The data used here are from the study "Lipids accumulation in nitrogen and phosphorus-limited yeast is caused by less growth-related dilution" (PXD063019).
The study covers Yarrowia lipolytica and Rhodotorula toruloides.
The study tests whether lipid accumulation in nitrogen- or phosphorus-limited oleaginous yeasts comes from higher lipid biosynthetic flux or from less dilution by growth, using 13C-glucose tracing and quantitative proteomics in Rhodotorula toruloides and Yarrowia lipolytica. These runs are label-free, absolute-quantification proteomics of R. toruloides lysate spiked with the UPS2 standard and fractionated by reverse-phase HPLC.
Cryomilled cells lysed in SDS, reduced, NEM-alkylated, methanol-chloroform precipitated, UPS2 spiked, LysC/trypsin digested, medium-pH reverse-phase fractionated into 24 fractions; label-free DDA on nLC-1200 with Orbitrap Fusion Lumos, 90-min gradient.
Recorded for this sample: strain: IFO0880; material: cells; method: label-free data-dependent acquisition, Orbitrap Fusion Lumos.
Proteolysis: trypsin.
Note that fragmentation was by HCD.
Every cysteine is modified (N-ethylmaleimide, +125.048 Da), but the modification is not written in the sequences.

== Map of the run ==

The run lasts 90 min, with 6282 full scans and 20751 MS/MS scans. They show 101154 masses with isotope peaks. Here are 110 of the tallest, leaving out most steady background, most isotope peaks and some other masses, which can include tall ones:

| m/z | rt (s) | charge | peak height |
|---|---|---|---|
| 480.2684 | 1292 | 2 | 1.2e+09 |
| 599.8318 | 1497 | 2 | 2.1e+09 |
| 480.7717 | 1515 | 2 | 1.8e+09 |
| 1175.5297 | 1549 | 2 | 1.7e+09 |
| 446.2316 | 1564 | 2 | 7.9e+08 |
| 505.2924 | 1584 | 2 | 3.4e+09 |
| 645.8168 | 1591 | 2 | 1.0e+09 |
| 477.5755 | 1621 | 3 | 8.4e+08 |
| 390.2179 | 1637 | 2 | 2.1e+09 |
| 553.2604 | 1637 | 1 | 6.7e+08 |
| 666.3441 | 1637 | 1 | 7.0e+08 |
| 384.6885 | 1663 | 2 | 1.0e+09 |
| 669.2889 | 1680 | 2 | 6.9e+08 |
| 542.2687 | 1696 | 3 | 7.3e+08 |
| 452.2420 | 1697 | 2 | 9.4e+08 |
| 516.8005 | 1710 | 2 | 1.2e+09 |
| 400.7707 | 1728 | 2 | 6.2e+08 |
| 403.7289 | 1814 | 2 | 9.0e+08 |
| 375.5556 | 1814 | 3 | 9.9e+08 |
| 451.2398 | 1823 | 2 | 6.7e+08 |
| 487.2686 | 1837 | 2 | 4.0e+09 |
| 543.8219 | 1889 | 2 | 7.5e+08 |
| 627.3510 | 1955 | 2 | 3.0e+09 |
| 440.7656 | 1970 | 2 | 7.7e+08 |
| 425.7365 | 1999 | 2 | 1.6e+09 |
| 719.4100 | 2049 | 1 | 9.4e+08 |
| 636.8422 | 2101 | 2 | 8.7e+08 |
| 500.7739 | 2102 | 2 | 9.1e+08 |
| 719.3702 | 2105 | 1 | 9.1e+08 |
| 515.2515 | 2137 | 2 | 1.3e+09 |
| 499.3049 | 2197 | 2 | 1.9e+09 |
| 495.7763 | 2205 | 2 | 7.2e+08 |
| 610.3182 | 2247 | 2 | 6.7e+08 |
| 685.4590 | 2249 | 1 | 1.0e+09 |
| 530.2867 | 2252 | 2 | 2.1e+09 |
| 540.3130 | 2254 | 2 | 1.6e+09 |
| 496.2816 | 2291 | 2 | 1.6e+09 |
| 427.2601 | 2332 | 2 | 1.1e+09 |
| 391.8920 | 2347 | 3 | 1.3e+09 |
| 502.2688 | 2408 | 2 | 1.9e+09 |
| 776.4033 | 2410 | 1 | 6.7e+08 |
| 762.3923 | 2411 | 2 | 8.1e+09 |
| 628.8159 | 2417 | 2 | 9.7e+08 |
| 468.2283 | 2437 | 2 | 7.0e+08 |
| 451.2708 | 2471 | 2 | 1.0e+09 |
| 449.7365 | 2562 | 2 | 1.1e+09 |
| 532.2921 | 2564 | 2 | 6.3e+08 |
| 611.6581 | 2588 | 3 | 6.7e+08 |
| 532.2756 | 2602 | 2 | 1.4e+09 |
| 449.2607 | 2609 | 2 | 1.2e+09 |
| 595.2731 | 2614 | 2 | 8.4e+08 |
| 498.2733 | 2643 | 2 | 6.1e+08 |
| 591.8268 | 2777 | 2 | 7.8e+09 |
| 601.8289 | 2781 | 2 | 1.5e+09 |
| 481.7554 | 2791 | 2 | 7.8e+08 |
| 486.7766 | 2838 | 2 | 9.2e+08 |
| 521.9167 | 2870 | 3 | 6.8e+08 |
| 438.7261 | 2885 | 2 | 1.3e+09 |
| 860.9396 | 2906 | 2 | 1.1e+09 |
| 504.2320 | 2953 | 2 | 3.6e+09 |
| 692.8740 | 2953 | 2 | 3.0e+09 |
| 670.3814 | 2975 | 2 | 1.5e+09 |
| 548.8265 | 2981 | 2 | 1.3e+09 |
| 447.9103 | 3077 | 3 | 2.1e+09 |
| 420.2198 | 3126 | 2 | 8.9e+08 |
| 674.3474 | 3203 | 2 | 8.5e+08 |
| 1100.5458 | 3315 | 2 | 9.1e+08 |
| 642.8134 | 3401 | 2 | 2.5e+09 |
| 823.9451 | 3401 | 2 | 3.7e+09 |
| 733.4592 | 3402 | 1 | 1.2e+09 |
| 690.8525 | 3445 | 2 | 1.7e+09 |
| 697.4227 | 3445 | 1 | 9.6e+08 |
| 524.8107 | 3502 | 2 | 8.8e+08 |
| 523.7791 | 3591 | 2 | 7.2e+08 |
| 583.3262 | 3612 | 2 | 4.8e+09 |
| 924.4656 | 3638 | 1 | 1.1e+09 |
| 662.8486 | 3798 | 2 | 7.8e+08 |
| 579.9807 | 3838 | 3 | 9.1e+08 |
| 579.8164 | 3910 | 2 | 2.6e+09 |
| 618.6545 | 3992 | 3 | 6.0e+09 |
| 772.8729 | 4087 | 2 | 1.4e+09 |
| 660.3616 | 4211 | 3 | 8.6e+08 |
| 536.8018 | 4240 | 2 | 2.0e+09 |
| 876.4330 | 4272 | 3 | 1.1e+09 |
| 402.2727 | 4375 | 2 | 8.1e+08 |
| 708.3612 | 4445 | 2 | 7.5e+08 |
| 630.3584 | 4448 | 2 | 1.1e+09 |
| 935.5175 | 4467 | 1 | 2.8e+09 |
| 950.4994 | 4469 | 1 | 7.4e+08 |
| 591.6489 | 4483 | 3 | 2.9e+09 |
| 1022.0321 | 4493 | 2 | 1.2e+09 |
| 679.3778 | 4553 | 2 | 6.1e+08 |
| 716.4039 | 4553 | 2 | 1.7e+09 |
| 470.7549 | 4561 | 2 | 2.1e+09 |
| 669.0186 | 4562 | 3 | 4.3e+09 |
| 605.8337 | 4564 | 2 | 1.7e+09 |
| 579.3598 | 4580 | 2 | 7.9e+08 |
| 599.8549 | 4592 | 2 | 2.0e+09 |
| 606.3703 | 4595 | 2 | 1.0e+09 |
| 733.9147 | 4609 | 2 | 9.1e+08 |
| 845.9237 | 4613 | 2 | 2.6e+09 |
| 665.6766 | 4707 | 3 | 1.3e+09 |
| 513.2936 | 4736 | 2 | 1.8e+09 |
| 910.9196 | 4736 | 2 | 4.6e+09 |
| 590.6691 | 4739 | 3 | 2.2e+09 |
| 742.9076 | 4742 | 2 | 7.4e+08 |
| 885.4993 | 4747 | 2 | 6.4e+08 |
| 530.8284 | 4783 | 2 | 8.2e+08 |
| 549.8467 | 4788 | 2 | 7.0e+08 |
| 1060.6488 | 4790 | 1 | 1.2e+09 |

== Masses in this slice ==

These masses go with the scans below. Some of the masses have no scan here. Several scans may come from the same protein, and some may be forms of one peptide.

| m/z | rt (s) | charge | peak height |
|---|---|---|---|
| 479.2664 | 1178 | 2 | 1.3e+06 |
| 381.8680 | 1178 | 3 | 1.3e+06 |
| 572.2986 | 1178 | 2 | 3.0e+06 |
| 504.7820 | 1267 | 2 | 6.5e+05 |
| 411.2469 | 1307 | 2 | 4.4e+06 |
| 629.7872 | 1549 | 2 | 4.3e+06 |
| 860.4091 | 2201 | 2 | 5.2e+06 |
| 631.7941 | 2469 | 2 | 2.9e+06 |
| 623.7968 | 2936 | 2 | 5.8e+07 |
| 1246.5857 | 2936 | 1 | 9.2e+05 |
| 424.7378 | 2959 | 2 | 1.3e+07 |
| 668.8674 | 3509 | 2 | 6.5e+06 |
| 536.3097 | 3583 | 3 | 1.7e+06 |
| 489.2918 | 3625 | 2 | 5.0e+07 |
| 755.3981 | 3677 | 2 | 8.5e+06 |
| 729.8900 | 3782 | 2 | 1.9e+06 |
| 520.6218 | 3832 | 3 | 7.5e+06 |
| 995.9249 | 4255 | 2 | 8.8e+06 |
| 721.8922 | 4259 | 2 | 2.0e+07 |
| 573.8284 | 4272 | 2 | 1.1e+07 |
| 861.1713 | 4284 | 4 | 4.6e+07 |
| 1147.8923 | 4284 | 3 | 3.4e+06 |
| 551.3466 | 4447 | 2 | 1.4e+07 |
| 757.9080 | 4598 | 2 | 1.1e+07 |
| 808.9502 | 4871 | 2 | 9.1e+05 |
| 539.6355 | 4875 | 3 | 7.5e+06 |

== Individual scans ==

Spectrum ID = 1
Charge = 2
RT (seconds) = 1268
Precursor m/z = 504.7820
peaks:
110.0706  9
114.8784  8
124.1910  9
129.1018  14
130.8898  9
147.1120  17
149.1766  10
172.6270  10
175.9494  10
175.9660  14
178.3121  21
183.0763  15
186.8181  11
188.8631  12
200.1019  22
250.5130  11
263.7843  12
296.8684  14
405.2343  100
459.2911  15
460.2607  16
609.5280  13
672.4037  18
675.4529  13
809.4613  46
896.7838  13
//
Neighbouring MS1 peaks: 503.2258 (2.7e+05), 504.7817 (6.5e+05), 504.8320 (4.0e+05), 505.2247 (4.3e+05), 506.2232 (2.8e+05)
Ions assigned: 110.07: immonium H; 129.10: y1-H2O+; 147.11: y1+; 183.08: b2-NH3+; 200.10: b2+; 405.23: y7++; 459.29: y4+; 672.40: y6+; 809.46: y7+
Ranking:
  AQHNVAQLK, probability 99%

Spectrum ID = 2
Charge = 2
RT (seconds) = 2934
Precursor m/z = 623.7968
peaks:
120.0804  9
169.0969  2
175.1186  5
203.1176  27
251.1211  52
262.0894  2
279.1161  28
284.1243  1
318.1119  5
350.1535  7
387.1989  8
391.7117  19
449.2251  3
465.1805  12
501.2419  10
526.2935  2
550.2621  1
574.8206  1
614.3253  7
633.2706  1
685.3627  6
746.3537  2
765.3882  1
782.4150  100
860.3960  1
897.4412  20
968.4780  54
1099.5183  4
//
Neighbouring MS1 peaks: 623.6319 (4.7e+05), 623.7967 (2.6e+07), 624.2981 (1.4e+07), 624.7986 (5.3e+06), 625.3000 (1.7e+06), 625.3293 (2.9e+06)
Ions assigned: 120.08: immonium F; 169.10: PA internal; 175.12: y1+; 251.12: a2+; 279.12: b2+; 284.12: ADP internal; 318.11: MAD internal; 350.15: b3+; 387.20: y3+; 391.71: y7++; 449.23: y8++; 465.18: b4+; 501.24: y4+; 550.26: y10++; 614.33: y5+; 633.27: b6+; 685.36: y6+; 746.35: b7+; 765.39: y7-NH3+; 782.42: y7+; 860.40: b8+; 897.44: y8+; 968.48: y9+; 1099.52: y10+
Ranking:
  FMADPALNPDR, probability 99%

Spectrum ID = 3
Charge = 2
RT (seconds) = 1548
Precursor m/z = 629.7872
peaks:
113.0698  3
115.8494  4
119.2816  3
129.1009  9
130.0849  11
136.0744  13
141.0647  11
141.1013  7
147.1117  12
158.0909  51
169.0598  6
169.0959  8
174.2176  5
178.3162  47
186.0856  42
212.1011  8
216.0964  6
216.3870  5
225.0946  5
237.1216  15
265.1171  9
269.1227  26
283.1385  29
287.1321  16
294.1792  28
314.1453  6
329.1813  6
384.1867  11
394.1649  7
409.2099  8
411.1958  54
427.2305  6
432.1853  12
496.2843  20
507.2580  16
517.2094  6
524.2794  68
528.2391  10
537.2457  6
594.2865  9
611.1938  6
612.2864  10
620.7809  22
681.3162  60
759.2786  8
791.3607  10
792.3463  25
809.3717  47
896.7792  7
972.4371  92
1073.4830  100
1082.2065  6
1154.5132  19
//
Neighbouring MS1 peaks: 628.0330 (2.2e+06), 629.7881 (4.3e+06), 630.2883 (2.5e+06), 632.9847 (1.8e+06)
Ions assigned: 129.10: y1-H2O+; 130.08: y1-NH3+; 136.07: immonium Y; 147.11: y1+; 158.09: a2+; 169.06: b2-NH3+; 186.09: b2+; 216.10: QS internal; 237.12: TY-CO internal; 265.12: TY internal; 269.12: b3-H2O+; 287.13: b3+; 294.18: y2+; 409.21: y3+; 432.19: b4-H2O+; 528.24: y9-H2O++; 537.25: y9++; 594.29: y5+; 620.78: parent-H2O++; 681.32: y6+; 791.36: y7-H2O+; 792.35: y7-NH3+; 809.37: y7+; 972.44: y8+; 1073.48: y9+
Ranking:
  NATYQSNADFK, probability 99%

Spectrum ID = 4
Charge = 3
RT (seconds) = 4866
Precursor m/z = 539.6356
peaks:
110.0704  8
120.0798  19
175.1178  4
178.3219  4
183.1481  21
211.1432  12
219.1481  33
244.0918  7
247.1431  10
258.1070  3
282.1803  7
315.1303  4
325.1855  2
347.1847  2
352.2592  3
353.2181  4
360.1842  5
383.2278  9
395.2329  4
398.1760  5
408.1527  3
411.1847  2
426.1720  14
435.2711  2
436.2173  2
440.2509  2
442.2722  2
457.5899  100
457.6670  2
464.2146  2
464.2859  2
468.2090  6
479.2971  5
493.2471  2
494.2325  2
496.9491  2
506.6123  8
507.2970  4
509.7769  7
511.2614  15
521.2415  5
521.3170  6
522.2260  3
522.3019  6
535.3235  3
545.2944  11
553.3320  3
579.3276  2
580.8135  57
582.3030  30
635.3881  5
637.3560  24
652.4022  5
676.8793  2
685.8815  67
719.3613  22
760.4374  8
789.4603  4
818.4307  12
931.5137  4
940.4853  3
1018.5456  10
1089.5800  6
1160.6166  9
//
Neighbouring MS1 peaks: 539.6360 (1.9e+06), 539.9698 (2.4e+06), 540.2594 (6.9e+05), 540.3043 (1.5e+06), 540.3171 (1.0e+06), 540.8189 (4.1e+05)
Ions assigned: 110.07: immonium H; 120.08: immonium F; 175.12: y1+; 183.15: PL-CO internal; 211.14: PL internal; 219.15: a2+; 247.14: b2+; 282.18: PLA internal; 353.22: PLAA internal; 360.18: y5++; 440.25: PLAAS internal; 457.59: y12+++; 506.61: y13+++; 509.78: y8++; 545.29: y9++; 553.33: PLAASL internal; 580.81: y10++; 582.30: y4+; 637.36: y11++; 676.88: y12-H2O++; 685.88: y12++; 719.36: y5+; 818.43: y6+; 931.51: y7+; 1018.55: y8+; 1089.58: y9+; 1160.62: y10+
Ranking:
  VFPLAASLVHPYFR, probability 99%

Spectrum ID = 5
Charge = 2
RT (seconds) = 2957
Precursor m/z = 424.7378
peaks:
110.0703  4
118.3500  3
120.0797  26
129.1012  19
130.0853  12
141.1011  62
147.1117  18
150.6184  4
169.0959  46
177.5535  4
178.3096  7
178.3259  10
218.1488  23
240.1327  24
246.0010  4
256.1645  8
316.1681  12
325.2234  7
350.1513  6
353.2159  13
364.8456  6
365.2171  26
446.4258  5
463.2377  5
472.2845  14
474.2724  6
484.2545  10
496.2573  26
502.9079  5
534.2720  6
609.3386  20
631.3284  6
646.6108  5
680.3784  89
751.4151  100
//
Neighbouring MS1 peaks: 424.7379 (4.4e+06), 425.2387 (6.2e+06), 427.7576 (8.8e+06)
Ions assigned: 120.08: immonium F; 129.10: y1-H2O+; 130.09: y1-NH3+; 141.10: a2+; 147.11: y1+; 169.10: b2+; 218.15: y2+; 240.13: b3+; 256.16: AAL internal; 316.17: ALM internal; 325.22: a4+; 350.15: MFA internal; 353.22: b4+; 365.22: y3+; 463.24: ALMF internal; 484.25: b5+; 496.26: y4+; 609.34: y5+; 631.33: b6+; 680.38: y6+; 751.42: y7+
Ranking:
  PAALMFAK, probability 99%

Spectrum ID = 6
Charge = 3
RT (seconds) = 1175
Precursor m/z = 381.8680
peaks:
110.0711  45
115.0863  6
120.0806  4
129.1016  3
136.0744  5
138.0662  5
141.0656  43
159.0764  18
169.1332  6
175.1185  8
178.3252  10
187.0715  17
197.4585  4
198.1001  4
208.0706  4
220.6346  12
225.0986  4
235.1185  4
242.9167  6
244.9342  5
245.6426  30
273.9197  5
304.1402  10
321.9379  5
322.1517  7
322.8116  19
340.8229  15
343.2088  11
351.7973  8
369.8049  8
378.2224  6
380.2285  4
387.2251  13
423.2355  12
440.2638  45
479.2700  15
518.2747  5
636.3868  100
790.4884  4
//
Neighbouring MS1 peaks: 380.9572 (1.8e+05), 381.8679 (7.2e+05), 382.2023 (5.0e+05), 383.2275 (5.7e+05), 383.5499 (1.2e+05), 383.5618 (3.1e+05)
Ions assigned: 110.07: immonium H; 159.08: a2+; 175.12: y1+; 187.07: b2+; 220.63: y4++; 225.10: SH internal; 235.12: HP internal; 304.14: PSH-H2O internal; 322.15: PSH internal; 343.21: y3+; 387.23: y7++; 423.24: y4-NH3+; 440.26: y4+; 479.27: y9++; 518.27: PSHPV internal; 636.39: y6+
Ranking:
  ADPSHPVPPAR, probability 99%

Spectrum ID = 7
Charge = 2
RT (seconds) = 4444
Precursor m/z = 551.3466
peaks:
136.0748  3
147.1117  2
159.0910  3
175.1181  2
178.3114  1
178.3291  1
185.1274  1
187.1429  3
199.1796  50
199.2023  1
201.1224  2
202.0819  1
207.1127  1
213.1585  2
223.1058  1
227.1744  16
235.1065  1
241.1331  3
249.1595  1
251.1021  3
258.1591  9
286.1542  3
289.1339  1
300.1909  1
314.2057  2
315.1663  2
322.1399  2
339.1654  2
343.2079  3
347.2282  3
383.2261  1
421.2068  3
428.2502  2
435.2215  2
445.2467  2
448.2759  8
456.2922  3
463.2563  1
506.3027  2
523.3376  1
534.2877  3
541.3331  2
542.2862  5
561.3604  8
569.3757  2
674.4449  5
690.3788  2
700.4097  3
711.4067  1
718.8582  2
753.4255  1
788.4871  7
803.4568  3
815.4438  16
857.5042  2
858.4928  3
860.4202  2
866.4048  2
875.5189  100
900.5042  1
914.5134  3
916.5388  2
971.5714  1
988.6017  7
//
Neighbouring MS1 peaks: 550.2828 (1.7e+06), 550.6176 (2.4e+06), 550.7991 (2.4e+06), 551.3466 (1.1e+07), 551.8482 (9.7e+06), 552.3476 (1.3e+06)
Ions assigned: 147.11: y1+; 199.18: a2+; 201.12: IS internal; 202.08: SN internal; 227.17: b2+; 314.21: b3+; 315.17: ISN internal; 347.23: y3+; 428.25: b4+; 448.28: y4+; 541.33: b5+; 561.36: y5+; 674.44: y6+; 788.49: y7+; 857.50: y8-H2O+; 858.49: y8-NH3+; 875.52: y8+; 971.57: y9-NH3+; 988.60: y9+
Ranking:
  LISNLLTSLK, probability 99%

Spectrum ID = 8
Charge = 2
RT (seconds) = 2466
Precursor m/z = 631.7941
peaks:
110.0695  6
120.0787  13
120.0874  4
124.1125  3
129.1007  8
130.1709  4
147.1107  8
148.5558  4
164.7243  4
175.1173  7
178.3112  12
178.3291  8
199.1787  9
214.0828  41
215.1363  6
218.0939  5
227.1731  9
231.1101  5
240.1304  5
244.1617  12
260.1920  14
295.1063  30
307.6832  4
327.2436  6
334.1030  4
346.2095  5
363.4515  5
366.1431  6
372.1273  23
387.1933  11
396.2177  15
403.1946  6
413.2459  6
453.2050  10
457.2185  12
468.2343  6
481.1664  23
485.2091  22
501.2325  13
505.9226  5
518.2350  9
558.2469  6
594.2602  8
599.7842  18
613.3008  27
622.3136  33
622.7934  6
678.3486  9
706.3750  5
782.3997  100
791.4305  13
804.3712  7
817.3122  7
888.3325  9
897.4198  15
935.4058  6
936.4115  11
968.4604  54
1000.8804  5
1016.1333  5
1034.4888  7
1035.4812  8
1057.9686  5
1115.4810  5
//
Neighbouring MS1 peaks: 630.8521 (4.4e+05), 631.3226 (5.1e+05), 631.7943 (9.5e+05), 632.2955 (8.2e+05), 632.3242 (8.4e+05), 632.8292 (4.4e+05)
Compared with scan 2, the neutral mass is about 15.99 Da heavier. Recurring here: that scan's y1+, y3+, y4+, y7+ and y9+. Shifted by that mass, divided by the ion's charge: that scan's b2+ to 295.11, b3+ to 366.14, b4+ to 481.17, y10++ to 558.25.
Ions assigned: 120.08: immonium F; 175.12: y1+; 231.11: b2-CH4SO+; 295.11: b2+; 334.10: M[+15.9949]AD internal; 366.14: b3+; 387.19: y3+; 396.22: PALN internal; 481.17: b4+; 501.23: y4+; 558.25: y10++; 599.78: parent-CH4SO++; 782.40: y7+; 897.42: y8+; 968.46: y9+; 1115.48: y10+
Ranking:
  FM[+15.9949]ADPALNPDR, probability 99%

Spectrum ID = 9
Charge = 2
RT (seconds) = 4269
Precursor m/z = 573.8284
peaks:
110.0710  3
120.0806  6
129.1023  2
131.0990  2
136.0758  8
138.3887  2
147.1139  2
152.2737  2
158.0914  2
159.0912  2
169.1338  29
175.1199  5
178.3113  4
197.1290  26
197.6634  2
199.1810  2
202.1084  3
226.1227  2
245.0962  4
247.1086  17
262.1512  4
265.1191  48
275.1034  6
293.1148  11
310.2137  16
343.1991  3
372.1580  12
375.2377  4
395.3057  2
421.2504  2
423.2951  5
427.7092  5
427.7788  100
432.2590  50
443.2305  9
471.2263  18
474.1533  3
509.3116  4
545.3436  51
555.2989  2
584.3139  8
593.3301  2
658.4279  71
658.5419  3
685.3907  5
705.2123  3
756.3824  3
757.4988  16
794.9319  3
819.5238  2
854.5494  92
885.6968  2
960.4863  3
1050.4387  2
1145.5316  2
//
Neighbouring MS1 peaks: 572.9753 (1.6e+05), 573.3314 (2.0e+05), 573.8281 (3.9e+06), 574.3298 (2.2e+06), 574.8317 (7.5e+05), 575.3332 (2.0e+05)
Ions assigned: 136.08: immonium Y; 158.09: y1-NH3+; 169.13: PV-CO internal; 175.12: y1+; 197.13: PV internal; 262.15: y2+; 265.12: a2+; 275.10: b2-H2O+; 293.11: b2+; 310.21: PVL internal; 372.16: b3-H2O+; 375.24: y3+; 427.78: y8++; 432.26: y4+; 471.23: b4-H2O+; 509.31: y9++; 545.34: y5+; 584.31: b5-H2O+; 658.43: y6+; 757.50: y7+; 854.55: y8+
Ranking:
  EYPVLLGLSR, probability 99%

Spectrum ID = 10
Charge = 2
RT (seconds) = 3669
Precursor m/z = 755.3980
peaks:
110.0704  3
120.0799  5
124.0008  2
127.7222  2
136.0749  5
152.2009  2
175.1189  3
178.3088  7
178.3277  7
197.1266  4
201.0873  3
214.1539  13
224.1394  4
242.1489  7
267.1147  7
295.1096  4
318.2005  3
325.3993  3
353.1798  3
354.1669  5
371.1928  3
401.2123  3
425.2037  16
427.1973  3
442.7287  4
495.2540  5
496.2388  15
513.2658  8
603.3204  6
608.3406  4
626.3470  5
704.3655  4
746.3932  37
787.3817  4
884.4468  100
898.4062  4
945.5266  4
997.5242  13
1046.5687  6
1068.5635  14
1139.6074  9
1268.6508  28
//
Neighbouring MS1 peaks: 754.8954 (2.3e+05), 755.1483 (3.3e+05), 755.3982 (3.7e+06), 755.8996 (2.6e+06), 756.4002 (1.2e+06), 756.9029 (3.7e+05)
Ions assigned: 175.12: y1+; 201.09: EA internal; 214.15: a2+; 224.14: b2-H2O+; 242.15: b2+; 353.18: b3-H2O+; 354.17: b3-NH3+; 371.19: b3+; 401.21: y3+; 425.20: b4-NH3+; 442.73: y8++; 495.25: b5-H2O+; 496.24: b5-NH3+; 513.27: b5+; 608.34: b6-H2O+; 626.35: b6+; 746.39: parent-H2O++; 787.38: y7+; 884.45: y8+; 997.52: y9+; 1068.56: y10+; 1139.61: y11+; 1268.65: y12+
Ranking:
  QIEAALPGLSEPER, probability 99%

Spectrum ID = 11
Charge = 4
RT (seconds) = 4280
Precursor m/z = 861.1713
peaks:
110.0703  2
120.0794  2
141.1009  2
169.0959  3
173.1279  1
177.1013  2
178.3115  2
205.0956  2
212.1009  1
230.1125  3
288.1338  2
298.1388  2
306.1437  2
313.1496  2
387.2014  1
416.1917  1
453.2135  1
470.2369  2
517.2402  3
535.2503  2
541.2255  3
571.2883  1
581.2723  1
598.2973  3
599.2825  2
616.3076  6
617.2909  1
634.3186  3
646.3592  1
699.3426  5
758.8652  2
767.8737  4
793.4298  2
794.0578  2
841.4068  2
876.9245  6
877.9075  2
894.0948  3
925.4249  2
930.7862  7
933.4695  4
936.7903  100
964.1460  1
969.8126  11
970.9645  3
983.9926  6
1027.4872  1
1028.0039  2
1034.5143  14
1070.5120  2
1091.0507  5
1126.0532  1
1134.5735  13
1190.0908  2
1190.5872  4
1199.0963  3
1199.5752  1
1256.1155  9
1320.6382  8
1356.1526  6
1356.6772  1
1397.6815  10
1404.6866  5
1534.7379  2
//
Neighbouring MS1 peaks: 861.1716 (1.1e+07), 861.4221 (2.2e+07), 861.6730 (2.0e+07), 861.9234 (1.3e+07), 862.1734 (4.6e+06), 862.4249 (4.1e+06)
Ions assigned: 110.07: immonium H; 120.08: immonium F; 141.10: PA-CO internal; 169.10: PA internal; 177.10: a2+; 205.10: b2+; 212.10: TQ-H2O internal; 230.11: TQ internal; 288.13: b3-H2O+; 298.14: PAE internal; 306.14: b3+; 416.19: b4-H2O+; 470.24: y8-NH3++; 517.24: b5-H2O+; 535.25: b5+; 541.23: PAENE internal; 616.31: b6-H2O+; 617.29: b6-NH3+; 634.32: b6+; 646.36: y6+; 699.34: y12++; 758.87: y13-H2O++; 767.87: y13++; 793.43: y7+; 841.41: y14++; 876.92: y15++; 933.47: y16++; 936.79: y25+++; 969.81: y26+++; 983.99: y17++; 1027.49: b10-H2O+; 1034.51: y18++; 1091.05: y19++; 1126.05: y20-NH3++; 1134.57: y20++; 1190.09: y21-H2O++; 1190.59: y21-NH3++; 1199.10: y21++; 1199.58: y10+; 1256.12: y22++; 1320.64: y23++; 1356.15: y24++; 1397.68: y12+; 1404.69: y25++; 1534.74: y13+
Ranking:
  GFTQTVPAENESLTTIAFHPTENYFATGNRK, probability 99%

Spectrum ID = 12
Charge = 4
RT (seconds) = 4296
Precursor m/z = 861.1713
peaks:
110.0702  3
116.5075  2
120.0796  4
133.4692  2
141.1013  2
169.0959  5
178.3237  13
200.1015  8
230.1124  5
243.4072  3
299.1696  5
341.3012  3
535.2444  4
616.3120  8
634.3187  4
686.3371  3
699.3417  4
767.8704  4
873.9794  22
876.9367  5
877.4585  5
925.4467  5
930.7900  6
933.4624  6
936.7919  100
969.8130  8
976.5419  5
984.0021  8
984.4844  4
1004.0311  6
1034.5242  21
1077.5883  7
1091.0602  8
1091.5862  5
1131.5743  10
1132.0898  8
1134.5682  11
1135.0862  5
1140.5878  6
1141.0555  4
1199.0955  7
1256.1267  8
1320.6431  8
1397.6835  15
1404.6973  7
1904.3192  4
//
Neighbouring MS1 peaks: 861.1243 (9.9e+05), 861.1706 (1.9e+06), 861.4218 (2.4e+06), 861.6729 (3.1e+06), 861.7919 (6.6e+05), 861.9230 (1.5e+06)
The same precursor as scan 11 and at about the same time. Shared peaks include that scan's y19++, y20++, y21++, y22++, y23++, y25++, y25+++ and y26+++.
Ions assigned: 110.07: immonium H; 120.08: immonium F; 141.10: PA-CO internal; 169.10: PA internal; 230.11: TQ internal; 535.24: b5+; 616.31: b6-H2O+; 634.32: b6+; 699.34: y12++; 767.87: y13++; 876.94: y15++; 933.46: y16++; 936.79: y25+++; 969.81: y26+++; 984.00: y17++; 1034.52: y18++; 1091.06: y19++; 1134.57: y20++; 1199.10: y21++; 1256.13: y22++; 1320.64: y23++; 1397.68: y12+; 1404.70: y25++
Ranking:
  GFTQTVPAENESLTTIAFHPTENYFATGNRK, probability 90%

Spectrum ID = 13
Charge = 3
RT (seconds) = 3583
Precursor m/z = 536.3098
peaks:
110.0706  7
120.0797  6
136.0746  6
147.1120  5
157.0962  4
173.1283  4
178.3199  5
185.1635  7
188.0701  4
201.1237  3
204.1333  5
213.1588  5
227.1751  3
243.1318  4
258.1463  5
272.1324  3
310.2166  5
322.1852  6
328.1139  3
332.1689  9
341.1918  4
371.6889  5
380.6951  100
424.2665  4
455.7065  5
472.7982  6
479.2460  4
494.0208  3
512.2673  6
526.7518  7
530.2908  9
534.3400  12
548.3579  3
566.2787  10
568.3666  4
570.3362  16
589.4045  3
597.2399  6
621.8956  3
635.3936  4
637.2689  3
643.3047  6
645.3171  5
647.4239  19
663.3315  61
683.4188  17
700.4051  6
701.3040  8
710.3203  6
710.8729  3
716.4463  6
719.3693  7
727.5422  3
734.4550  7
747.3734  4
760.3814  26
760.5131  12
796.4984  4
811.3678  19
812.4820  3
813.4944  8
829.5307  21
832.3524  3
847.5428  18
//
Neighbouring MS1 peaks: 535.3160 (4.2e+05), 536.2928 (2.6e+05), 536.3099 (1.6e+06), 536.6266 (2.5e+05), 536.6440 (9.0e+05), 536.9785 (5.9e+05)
Ions assigned: 110.07: immonium H; 147.11: y1+; 173.13: LS-CO internal; 185.16: a2+; 201.12: LS internal; 213.16: b2+; 227.18: LL internal; 322.19: LHA internal; 332.17: y7++; 371.69: y8-H2O++; 380.70: y8++; 472.80: b9++; 479.25: y5+; 534.34: b5+; 566.28: y6+; 645.32: y7-H2O+; 647.42: b6+; 663.33: y7+; 760.38: y8+; 760.51: b7+; 829.53: b8-H2O+; 847.54: b8+
Ranking:
  LVLHALLSPPSSSASK, probability 99%

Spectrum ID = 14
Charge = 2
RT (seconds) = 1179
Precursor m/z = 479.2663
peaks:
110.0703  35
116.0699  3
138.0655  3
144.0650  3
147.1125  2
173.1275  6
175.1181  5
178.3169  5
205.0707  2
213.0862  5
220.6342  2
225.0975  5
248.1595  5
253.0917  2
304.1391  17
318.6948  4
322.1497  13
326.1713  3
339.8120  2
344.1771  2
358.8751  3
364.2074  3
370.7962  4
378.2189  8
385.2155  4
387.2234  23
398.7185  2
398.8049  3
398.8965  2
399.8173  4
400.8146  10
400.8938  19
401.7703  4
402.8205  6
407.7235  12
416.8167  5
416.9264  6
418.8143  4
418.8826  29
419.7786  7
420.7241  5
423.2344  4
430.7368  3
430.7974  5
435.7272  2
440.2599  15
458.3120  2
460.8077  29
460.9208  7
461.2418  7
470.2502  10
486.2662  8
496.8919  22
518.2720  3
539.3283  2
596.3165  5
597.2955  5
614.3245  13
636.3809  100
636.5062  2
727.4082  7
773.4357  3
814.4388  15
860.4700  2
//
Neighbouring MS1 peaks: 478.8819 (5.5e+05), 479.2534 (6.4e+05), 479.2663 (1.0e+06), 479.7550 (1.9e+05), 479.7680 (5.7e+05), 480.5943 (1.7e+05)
Against scan 6, this peptide measures about 186.06 Da lighter. The two peak together, so the shorter may have broken off the longer in the ion source. Recurring here: that scan's y1+, y4+, y4++, y6+ and y7++.
Ions assigned: 110.07: immonium H; 175.12: y1+; 220.63: y4++; 225.10: SH internal; 304.14: b3-H2O+; 318.69: y6++; 322.15: b3+; 387.22: y7++; 423.23: y4-NH3+; 430.74: y8++; 440.26: y4+; 518.27: b5+; 539.33: y5+; 636.38: y6+; 773.44: y7+; 860.47: y8+
Ranking:
  PSHPVPPAR, probability 99%

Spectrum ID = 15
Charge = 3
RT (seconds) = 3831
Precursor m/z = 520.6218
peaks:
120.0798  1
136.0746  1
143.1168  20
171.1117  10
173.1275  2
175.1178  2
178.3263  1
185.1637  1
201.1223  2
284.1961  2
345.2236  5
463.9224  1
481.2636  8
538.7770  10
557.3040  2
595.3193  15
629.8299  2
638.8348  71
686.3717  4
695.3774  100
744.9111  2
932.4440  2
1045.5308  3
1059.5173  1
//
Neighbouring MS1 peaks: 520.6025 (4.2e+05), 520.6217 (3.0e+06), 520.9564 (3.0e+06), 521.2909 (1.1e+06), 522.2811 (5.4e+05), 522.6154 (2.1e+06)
Ions assigned: 120.08: immonium F; 143.12: a2+; 171.11: b2+; 173.13: IS-CO internal; 175.12: y1+; 201.12: IS internal; 284.20: b3+; 345.22: y3+; 463.92: y12+++; 481.26: y8++; 538.78: y9++; 557.30: y5+; 595.32: y10++; 629.83: y11-H2O++; 638.83: y11++; 686.37: y12-H2O++; 695.38: y12++; 744.91: y13++; 1059.52: y9-NH3+
Ranking:
  AVISIDTFRPDVAR, probability 99%

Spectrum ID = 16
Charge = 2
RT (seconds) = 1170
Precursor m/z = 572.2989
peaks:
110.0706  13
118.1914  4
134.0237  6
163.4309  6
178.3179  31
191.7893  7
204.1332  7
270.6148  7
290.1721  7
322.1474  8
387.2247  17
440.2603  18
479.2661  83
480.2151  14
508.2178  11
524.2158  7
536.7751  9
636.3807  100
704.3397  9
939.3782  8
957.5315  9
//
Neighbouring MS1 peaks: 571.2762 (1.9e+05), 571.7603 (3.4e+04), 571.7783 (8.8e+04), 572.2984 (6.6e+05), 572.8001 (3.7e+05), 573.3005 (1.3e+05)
Same neutral mass as scan 6, at another charge and at about the same time. The peaks in common include that scan's y4+, y6+, y7++ and y9++.
Ions assigned: 110.07: immonium H; 387.22: y7++; 440.26: y4+; 479.27: y9++; 508.22: b5+; 536.78: y10++; 636.38: y6+; 704.34: b7+; 957.53: y9+
Ranking:
  ADPSHPVPPAR, probability 99%

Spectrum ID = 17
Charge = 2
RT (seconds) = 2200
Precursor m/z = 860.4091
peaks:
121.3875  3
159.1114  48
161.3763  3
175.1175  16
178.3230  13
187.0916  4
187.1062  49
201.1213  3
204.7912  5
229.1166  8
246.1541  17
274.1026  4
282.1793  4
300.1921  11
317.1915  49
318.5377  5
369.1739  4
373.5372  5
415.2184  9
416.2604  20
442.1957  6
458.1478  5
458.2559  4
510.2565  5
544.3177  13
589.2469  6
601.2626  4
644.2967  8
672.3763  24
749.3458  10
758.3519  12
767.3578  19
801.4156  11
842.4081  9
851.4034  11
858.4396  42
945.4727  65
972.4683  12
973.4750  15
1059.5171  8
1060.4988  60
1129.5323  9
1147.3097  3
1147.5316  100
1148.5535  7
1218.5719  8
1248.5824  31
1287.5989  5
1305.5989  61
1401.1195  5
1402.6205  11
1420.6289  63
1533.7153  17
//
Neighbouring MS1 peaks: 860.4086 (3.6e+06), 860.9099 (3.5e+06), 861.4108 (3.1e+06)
Ions assigned: 159.11: a2+; 175.12: y1+; 187.11: b2+; 201.12: LD-CO internal; 229.12: LD internal; 246.15: y2+; 274.10: DGT internal; 282.18: b3-H2O+; 300.19: b3+; 317.19: y3+; 415.22: b4+; 416.26: y4+; 544.32: y5+; 644.30: y13-H2O++; 672.38: y6+; 758.35: y15-H2O++; 767.36: y15++; 801.42: y7+; 851.40: parent-H2O++; 858.44: y8+; 945.47: y9+; 1060.50: y10+; 1129.53: y11-H2O+; 1147.53: y11+; 1248.58: y12+; 1287.60: y13-H2O+; 1305.60: y13+; 1402.62: y14-H2O+; 1420.63: y14+; 1533.72: y15+
Ranking:
  SVLDGTSDSGEQQVAAR, probability 99%

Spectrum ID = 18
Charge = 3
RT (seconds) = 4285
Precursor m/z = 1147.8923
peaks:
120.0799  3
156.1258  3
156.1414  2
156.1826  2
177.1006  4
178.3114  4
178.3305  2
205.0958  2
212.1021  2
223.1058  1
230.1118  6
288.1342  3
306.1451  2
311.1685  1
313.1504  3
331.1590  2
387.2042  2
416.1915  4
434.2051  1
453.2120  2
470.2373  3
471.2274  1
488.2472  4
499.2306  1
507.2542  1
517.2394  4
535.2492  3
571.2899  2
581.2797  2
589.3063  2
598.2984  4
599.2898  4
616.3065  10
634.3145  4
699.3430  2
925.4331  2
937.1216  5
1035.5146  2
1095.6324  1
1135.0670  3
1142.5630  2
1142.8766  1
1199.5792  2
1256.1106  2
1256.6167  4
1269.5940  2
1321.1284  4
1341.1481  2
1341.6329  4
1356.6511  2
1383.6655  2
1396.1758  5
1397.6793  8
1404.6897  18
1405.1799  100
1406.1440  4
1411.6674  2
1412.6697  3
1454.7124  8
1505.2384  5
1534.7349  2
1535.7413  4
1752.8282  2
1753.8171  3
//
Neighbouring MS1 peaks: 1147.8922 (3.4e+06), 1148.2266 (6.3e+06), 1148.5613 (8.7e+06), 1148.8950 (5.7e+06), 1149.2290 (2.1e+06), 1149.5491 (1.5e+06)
Same neutral mass as scan 11, at another charge and at about the same time. The peaks in common include scan 11's b5+, b6+, y10+, y12+, y12++, y13+, y22++ and y25++.
Ions assigned: 120.08: immonium F; 177.10: a2+; 205.10: b2+; 212.10: ATG-H2O internal; 230.11: ATG internal; 288.13: b3-H2O+; 306.15: b3+; 313.15: TQT-H2O internal; 331.16: TQT internal; 416.19: b4-H2O+; 434.21: b4+; 470.24: y8-NH3++; 507.25: a5+; 517.24: b5-H2O+; 535.25: b5+; 616.31: b6-H2O+; 634.31: b6+; 699.34: y12++; 1199.58: y10+; 1256.11: y22++; 1256.62: y22++ 13C; 1356.65: b13-H2O+; 1396.18: y25-NH3++; 1397.68: y12+; 1404.69: y25++; 1534.73: y13+; 1752.83: y15+; 1753.82: y15+ 13C
Ranking:
  GFTQTVPAENESLTTIAFHPTENYFATGNRK, probability 90%

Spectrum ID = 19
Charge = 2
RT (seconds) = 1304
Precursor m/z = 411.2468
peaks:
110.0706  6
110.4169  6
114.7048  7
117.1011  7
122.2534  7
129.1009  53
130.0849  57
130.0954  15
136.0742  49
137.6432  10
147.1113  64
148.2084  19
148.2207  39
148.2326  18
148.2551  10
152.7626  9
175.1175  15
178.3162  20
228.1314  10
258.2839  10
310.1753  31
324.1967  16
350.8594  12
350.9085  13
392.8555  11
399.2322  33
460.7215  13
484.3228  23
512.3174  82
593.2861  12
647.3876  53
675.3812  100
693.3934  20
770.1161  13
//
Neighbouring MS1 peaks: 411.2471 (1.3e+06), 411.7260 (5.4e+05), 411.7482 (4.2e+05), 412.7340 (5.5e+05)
Ions assigned: 129.10: y1-H2O+; 130.08: y1-NH3+; 136.07: immonium Y; 147.11: y1+; 310.18: y2+; 324.20: b3-H2O+; 399.23: b4+; 484.32: a5+; 512.32: b5+; 647.39: a6+; 675.38: b6+; 693.39: y6+
Ranking:
  KVNGLYK, probability 45%

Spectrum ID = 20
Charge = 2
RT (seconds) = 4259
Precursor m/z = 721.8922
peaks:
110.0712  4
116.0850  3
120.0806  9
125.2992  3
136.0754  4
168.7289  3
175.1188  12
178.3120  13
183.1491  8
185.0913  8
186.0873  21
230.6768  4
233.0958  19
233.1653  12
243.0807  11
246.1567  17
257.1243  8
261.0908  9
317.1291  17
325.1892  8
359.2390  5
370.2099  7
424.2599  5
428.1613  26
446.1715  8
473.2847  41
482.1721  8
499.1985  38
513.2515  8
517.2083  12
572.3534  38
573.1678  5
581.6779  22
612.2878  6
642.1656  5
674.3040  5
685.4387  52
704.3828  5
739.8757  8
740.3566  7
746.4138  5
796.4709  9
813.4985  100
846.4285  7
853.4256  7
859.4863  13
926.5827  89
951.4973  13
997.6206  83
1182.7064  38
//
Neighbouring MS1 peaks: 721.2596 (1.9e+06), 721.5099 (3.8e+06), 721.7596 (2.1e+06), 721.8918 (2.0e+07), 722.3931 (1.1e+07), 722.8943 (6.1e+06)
Ions assigned: 175.12: y1+; 186.09: GQ internal; 233.10: a2+; 243.08: b2-H2O+; 246.16: y2+; 257.12: GQA internal; 261.09: b2+; 317.13: MGQ internal; 359.24: y3+; 370.21: GQAL internal; 428.16: b4-H2O+; 446.17: b4+; 473.28: y4+; 499.20: b5-H2O+; 517.21: b5+; 572.35: y5+; 612.29: b6-H2O+; 685.44: y6+; 796.47: y7-NH3+; 813.50: y7+; 853.43: b8-H2O+; 926.58: y8+; 997.62: y9+; 1182.71: y11+
Ranking:
  EMGQALQLVNIAR, probability 99%

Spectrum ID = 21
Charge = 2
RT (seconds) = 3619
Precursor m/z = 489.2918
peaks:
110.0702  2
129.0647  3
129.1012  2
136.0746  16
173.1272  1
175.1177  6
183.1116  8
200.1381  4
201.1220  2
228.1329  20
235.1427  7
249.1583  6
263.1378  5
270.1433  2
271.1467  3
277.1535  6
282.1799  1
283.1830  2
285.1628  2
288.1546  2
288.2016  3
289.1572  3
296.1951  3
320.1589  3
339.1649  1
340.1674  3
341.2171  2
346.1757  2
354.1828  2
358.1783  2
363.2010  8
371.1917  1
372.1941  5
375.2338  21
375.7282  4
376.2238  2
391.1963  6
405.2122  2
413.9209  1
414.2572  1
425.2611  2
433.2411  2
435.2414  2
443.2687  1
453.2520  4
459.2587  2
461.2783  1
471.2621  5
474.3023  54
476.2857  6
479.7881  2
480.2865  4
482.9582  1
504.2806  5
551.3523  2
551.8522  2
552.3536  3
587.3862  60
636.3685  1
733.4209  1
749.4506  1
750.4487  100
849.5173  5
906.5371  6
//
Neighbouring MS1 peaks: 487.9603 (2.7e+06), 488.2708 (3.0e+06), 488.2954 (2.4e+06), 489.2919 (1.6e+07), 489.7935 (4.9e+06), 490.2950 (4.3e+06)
Ions assigned: 129.06: b2+; 136.07: immonium Y; 173.13: SL-CO internal; 175.12: y1+; 183.11: SL-H2O internal; 200.14: a3+; 201.12: SL internal; 228.13: b3+; 235.14: VY-CO internal; 249.16: YL-CO internal; 263.14: VY internal; 277.15: YL internal; 288.20: y2+; 320.16: GVY internal; 363.20: a4+; 375.23: y3+; 375.73: y6++; 376.22: VYL internal; 391.20: b4+; 425.26: y7++; 433.24: GVYL internal; 474.30: y4+; 476.29: a5+; 480.29: parent-H2O++; 504.28: b5+; 587.39: y5+; 733.42: y6-NH3+; 750.45: y6+; 849.52: y7+; 906.54: y8+
Ranking:
  AGVYLVSLR, probability 99%

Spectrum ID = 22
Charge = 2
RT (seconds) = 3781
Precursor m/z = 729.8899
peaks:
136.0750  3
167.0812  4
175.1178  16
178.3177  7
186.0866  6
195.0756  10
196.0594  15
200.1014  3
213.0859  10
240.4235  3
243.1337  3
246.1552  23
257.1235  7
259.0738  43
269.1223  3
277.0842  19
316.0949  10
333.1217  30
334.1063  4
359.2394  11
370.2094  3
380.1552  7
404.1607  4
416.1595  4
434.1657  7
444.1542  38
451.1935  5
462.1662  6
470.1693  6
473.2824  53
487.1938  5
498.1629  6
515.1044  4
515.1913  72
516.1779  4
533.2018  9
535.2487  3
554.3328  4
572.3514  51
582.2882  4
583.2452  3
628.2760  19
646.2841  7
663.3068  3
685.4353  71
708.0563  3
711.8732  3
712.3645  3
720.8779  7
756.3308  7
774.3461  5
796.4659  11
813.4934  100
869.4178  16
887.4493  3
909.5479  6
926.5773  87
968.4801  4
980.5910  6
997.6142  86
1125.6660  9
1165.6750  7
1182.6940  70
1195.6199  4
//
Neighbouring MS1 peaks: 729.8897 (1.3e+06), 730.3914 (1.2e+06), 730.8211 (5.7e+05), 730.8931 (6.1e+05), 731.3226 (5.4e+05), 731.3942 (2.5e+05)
Compared with scan 20, the neutral mass is about 16.00 Da heavier. The peaks in common include that scan's y3+, y4+, y5+, y6+, y7+, y8+, y9+ and y11+. Moved by the same mass: scan 20's b2+ to 277.08, b4+ to 462.17, b5+ to 533.20.
Ions assigned: 175.12: y1+; 186.09: GQ internal; 200.10: QA internal; 213.09: b2-CH4SO+; 246.16: y2+; 257.12: GQA internal; 259.07: b2-H2O+; 277.08: b2+; 316.09: b3-H2O+; 333.12: M[+15.9949]GQ internal; 334.11: b3+; 359.24: y3+; 370.21: GQAL internal; 404.16: M[+15.9949]GQA internal; 444.15: b4-H2O+; 462.17: b4+; 473.28: y4+; 515.19: b5-H2O+; 516.18: b5-NH3+; 533.20: b5+; 572.35: y5+; 582.29: b6-CH4SO+; 628.28: b6-H2O+; 646.28: b6+; 685.44: y6+; 720.88: parent-H2O++; 756.33: b7-H2O+; 774.35: b7+; 796.47: y7-NH3+; 813.49: y7+; 869.42: b8-H2O+; 909.55: y8-NH3+; 926.58: y8+; 968.48: b9-H2O+; 980.59: y9-NH3+; 997.61: y9+; 1125.67: y10+; 1165.68: y11-NH3+; 1182.69: y11+; 1195.62: b11-H2O+
Ranking:
  EM[+15.9949]GQALQLVNIAR, probability 99%

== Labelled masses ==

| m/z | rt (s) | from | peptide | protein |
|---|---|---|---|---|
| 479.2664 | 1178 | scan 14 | PSHPVPPAR | WD40-repeat-containing domain protein (A0A2T0ABP8) |
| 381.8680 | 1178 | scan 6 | ADPSHPVPPAR | WD40-repeat-containing domain protein (A0A2T0ABP8) |
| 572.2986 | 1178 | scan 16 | ADPSHPVPPAR | WD40-repeat-containing domain protein (A0A2T0ABP8) |
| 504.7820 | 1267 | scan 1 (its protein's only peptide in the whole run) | AQHNVAQLK | WD40-repeat-containing domain protein (A0A0K3CKE5) (rests on one peptide) |
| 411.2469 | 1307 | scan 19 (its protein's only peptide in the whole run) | KVNGLYK (only a guess) | DNA polymerase (A0A1D8NI44), if the peptide is right (rests on one peptide) |
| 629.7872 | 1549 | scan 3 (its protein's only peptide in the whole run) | NATYQSNADFK | BY PROTMAP: gi|472584331|gb|EMS21925.1| Armadillo repeat containing protein [Rhodosporidium toruloides NP11] gi|647395336|emb|CDR36664.1| RHTO0S02e05226g1_1 [Rhodosporidium toruloides] (A0A0K3CIY6) (rests on one peptide) |
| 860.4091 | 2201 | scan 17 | SVLDGTSDSGEQQVAAR | WD40-repeat-containing domain protein (A0A2T0ABP8) |
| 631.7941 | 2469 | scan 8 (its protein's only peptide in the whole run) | FM[+15.9949]ADPALNPDR | BY PROTMAP: gi|472585291|gb|EMS22845.1| WW/Rsp5/WWP domain containing protein [Rhodosporidium toruloides NP11] gi|647399599|emb|CDR44492.1| RHTO0S09e04896g1_1 [Rhodosporidium toruloides] (A0A0K3CLI2) (rests on one peptide) |
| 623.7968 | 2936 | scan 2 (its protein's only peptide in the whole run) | FMADPALNPDR | BY PROTMAP: gi|472585291|gb|EMS22845.1| WW/Rsp5/WWP domain containing protein [Rhodosporidium toruloides NP11] gi|647399599|emb|CDR44492.1| RHTO0S09e04896g1_1 [Rhodosporidium toruloides] (A0A0K3CLI2) (rests on one peptide) |
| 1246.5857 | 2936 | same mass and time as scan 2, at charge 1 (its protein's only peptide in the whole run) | FMADPALNPDR | BY PROTMAP: gi|472585291|gb|EMS22845.1| WW/Rsp5/WWP domain containing protein [Rhodosporidium toruloides NP11] gi|647399599|emb|CDR44492.1| RHTO0S09e04896g1_1 [Rhodosporidium toruloides] (A0A0K3CLI2) (rests on one peptide) |
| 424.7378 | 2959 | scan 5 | PAALMFAK | Pterin-binding domain-containing protein (A0A2T0ABI3) |
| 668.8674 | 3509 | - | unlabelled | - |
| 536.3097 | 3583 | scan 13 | LVLHALLSPPSSSASK | Thioredoxin family protein (A0A0K3CF02) |
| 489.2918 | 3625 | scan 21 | AGVYLVSLR | WD40-repeat-containing domain protein (A0A2T0ABP8) |
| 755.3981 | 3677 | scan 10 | QIEAALPGLSEPER | Bifunctional lycopene cyclase/phytoene synthase (A0A2T0AHN0) |
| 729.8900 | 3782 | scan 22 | EM[+15.9949]GQALQLVNIAR | Bifunctional lycopene cyclase/phytoene synthase (A0A2T0AHN0) |
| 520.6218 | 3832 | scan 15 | AVISIDTFRPDVAR | Pterin-binding domain-containing protein (A0A2T0ABI3) |
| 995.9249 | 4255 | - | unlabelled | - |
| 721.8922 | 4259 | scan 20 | EMGQALQLVNIAR | Bifunctional lycopene cyclase/phytoene synthase (A0A2T0AHN0) |
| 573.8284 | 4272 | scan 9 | EYPVLLGLSR | Pterin-binding domain-containing protein (A0A2T0ABI3) |
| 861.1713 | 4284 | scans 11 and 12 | GFTQTVPAENESLTTIAFHPTENYFATGNRK | WD40-repeat-containing domain protein (A0A2T0ABP8) |
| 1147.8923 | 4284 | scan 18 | GFTQTVPAENESLTTIAFHPTENYFATGNRK | WD40-repeat-containing domain protein (A0A2T0ABP8) |
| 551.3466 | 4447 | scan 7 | LISNLLTSLK | Thioredoxin family protein (A0A0K3CF02) |
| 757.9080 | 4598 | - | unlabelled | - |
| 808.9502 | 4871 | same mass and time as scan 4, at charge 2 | VFPLAASLVHPYFR | Pterin-binding domain-containing protein (A0A2T0ABI3) |
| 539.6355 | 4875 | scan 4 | VFPLAASLVHPYFR | Pterin-binding domain-containing protein (A0A2T0ABI3) |

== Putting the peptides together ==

- Scans 4, 5, 9 and 15: 4 peptides of Pterin-binding domain-containing protein (AAT19DRAFT_14377, A0A2T0ABI3). These scans cover residues 283-290, 505-518, 613-626 and 739-748 of its 808 residues.
- Scans 6, 11, 12, 14, 16, 17, 18 and 21: 5 peptides of WD40-repeat-containing domain protein (AAT19DRAFT_14438, A0A2T0ABP8). These scans cover residues 221-229, 242-252, 293-323 and 415-431 of its 949 residues.
- Scans 7 and 13: 2 peptides of Thioredoxin family protein (FGENESH: predicted gene_5.563, A0A0K3CF02). These scans cover residues 475-484 and 515-530 of its 670 residues.
- Scans 10, 20 and 22: 2 peptides of Bifunctional lycopene cyclase/phytoene synthase (AAT19DRAFT_8589, A0A2T0AHN0). These scans cover residues 367-380 and 500-512 of its 612 residues.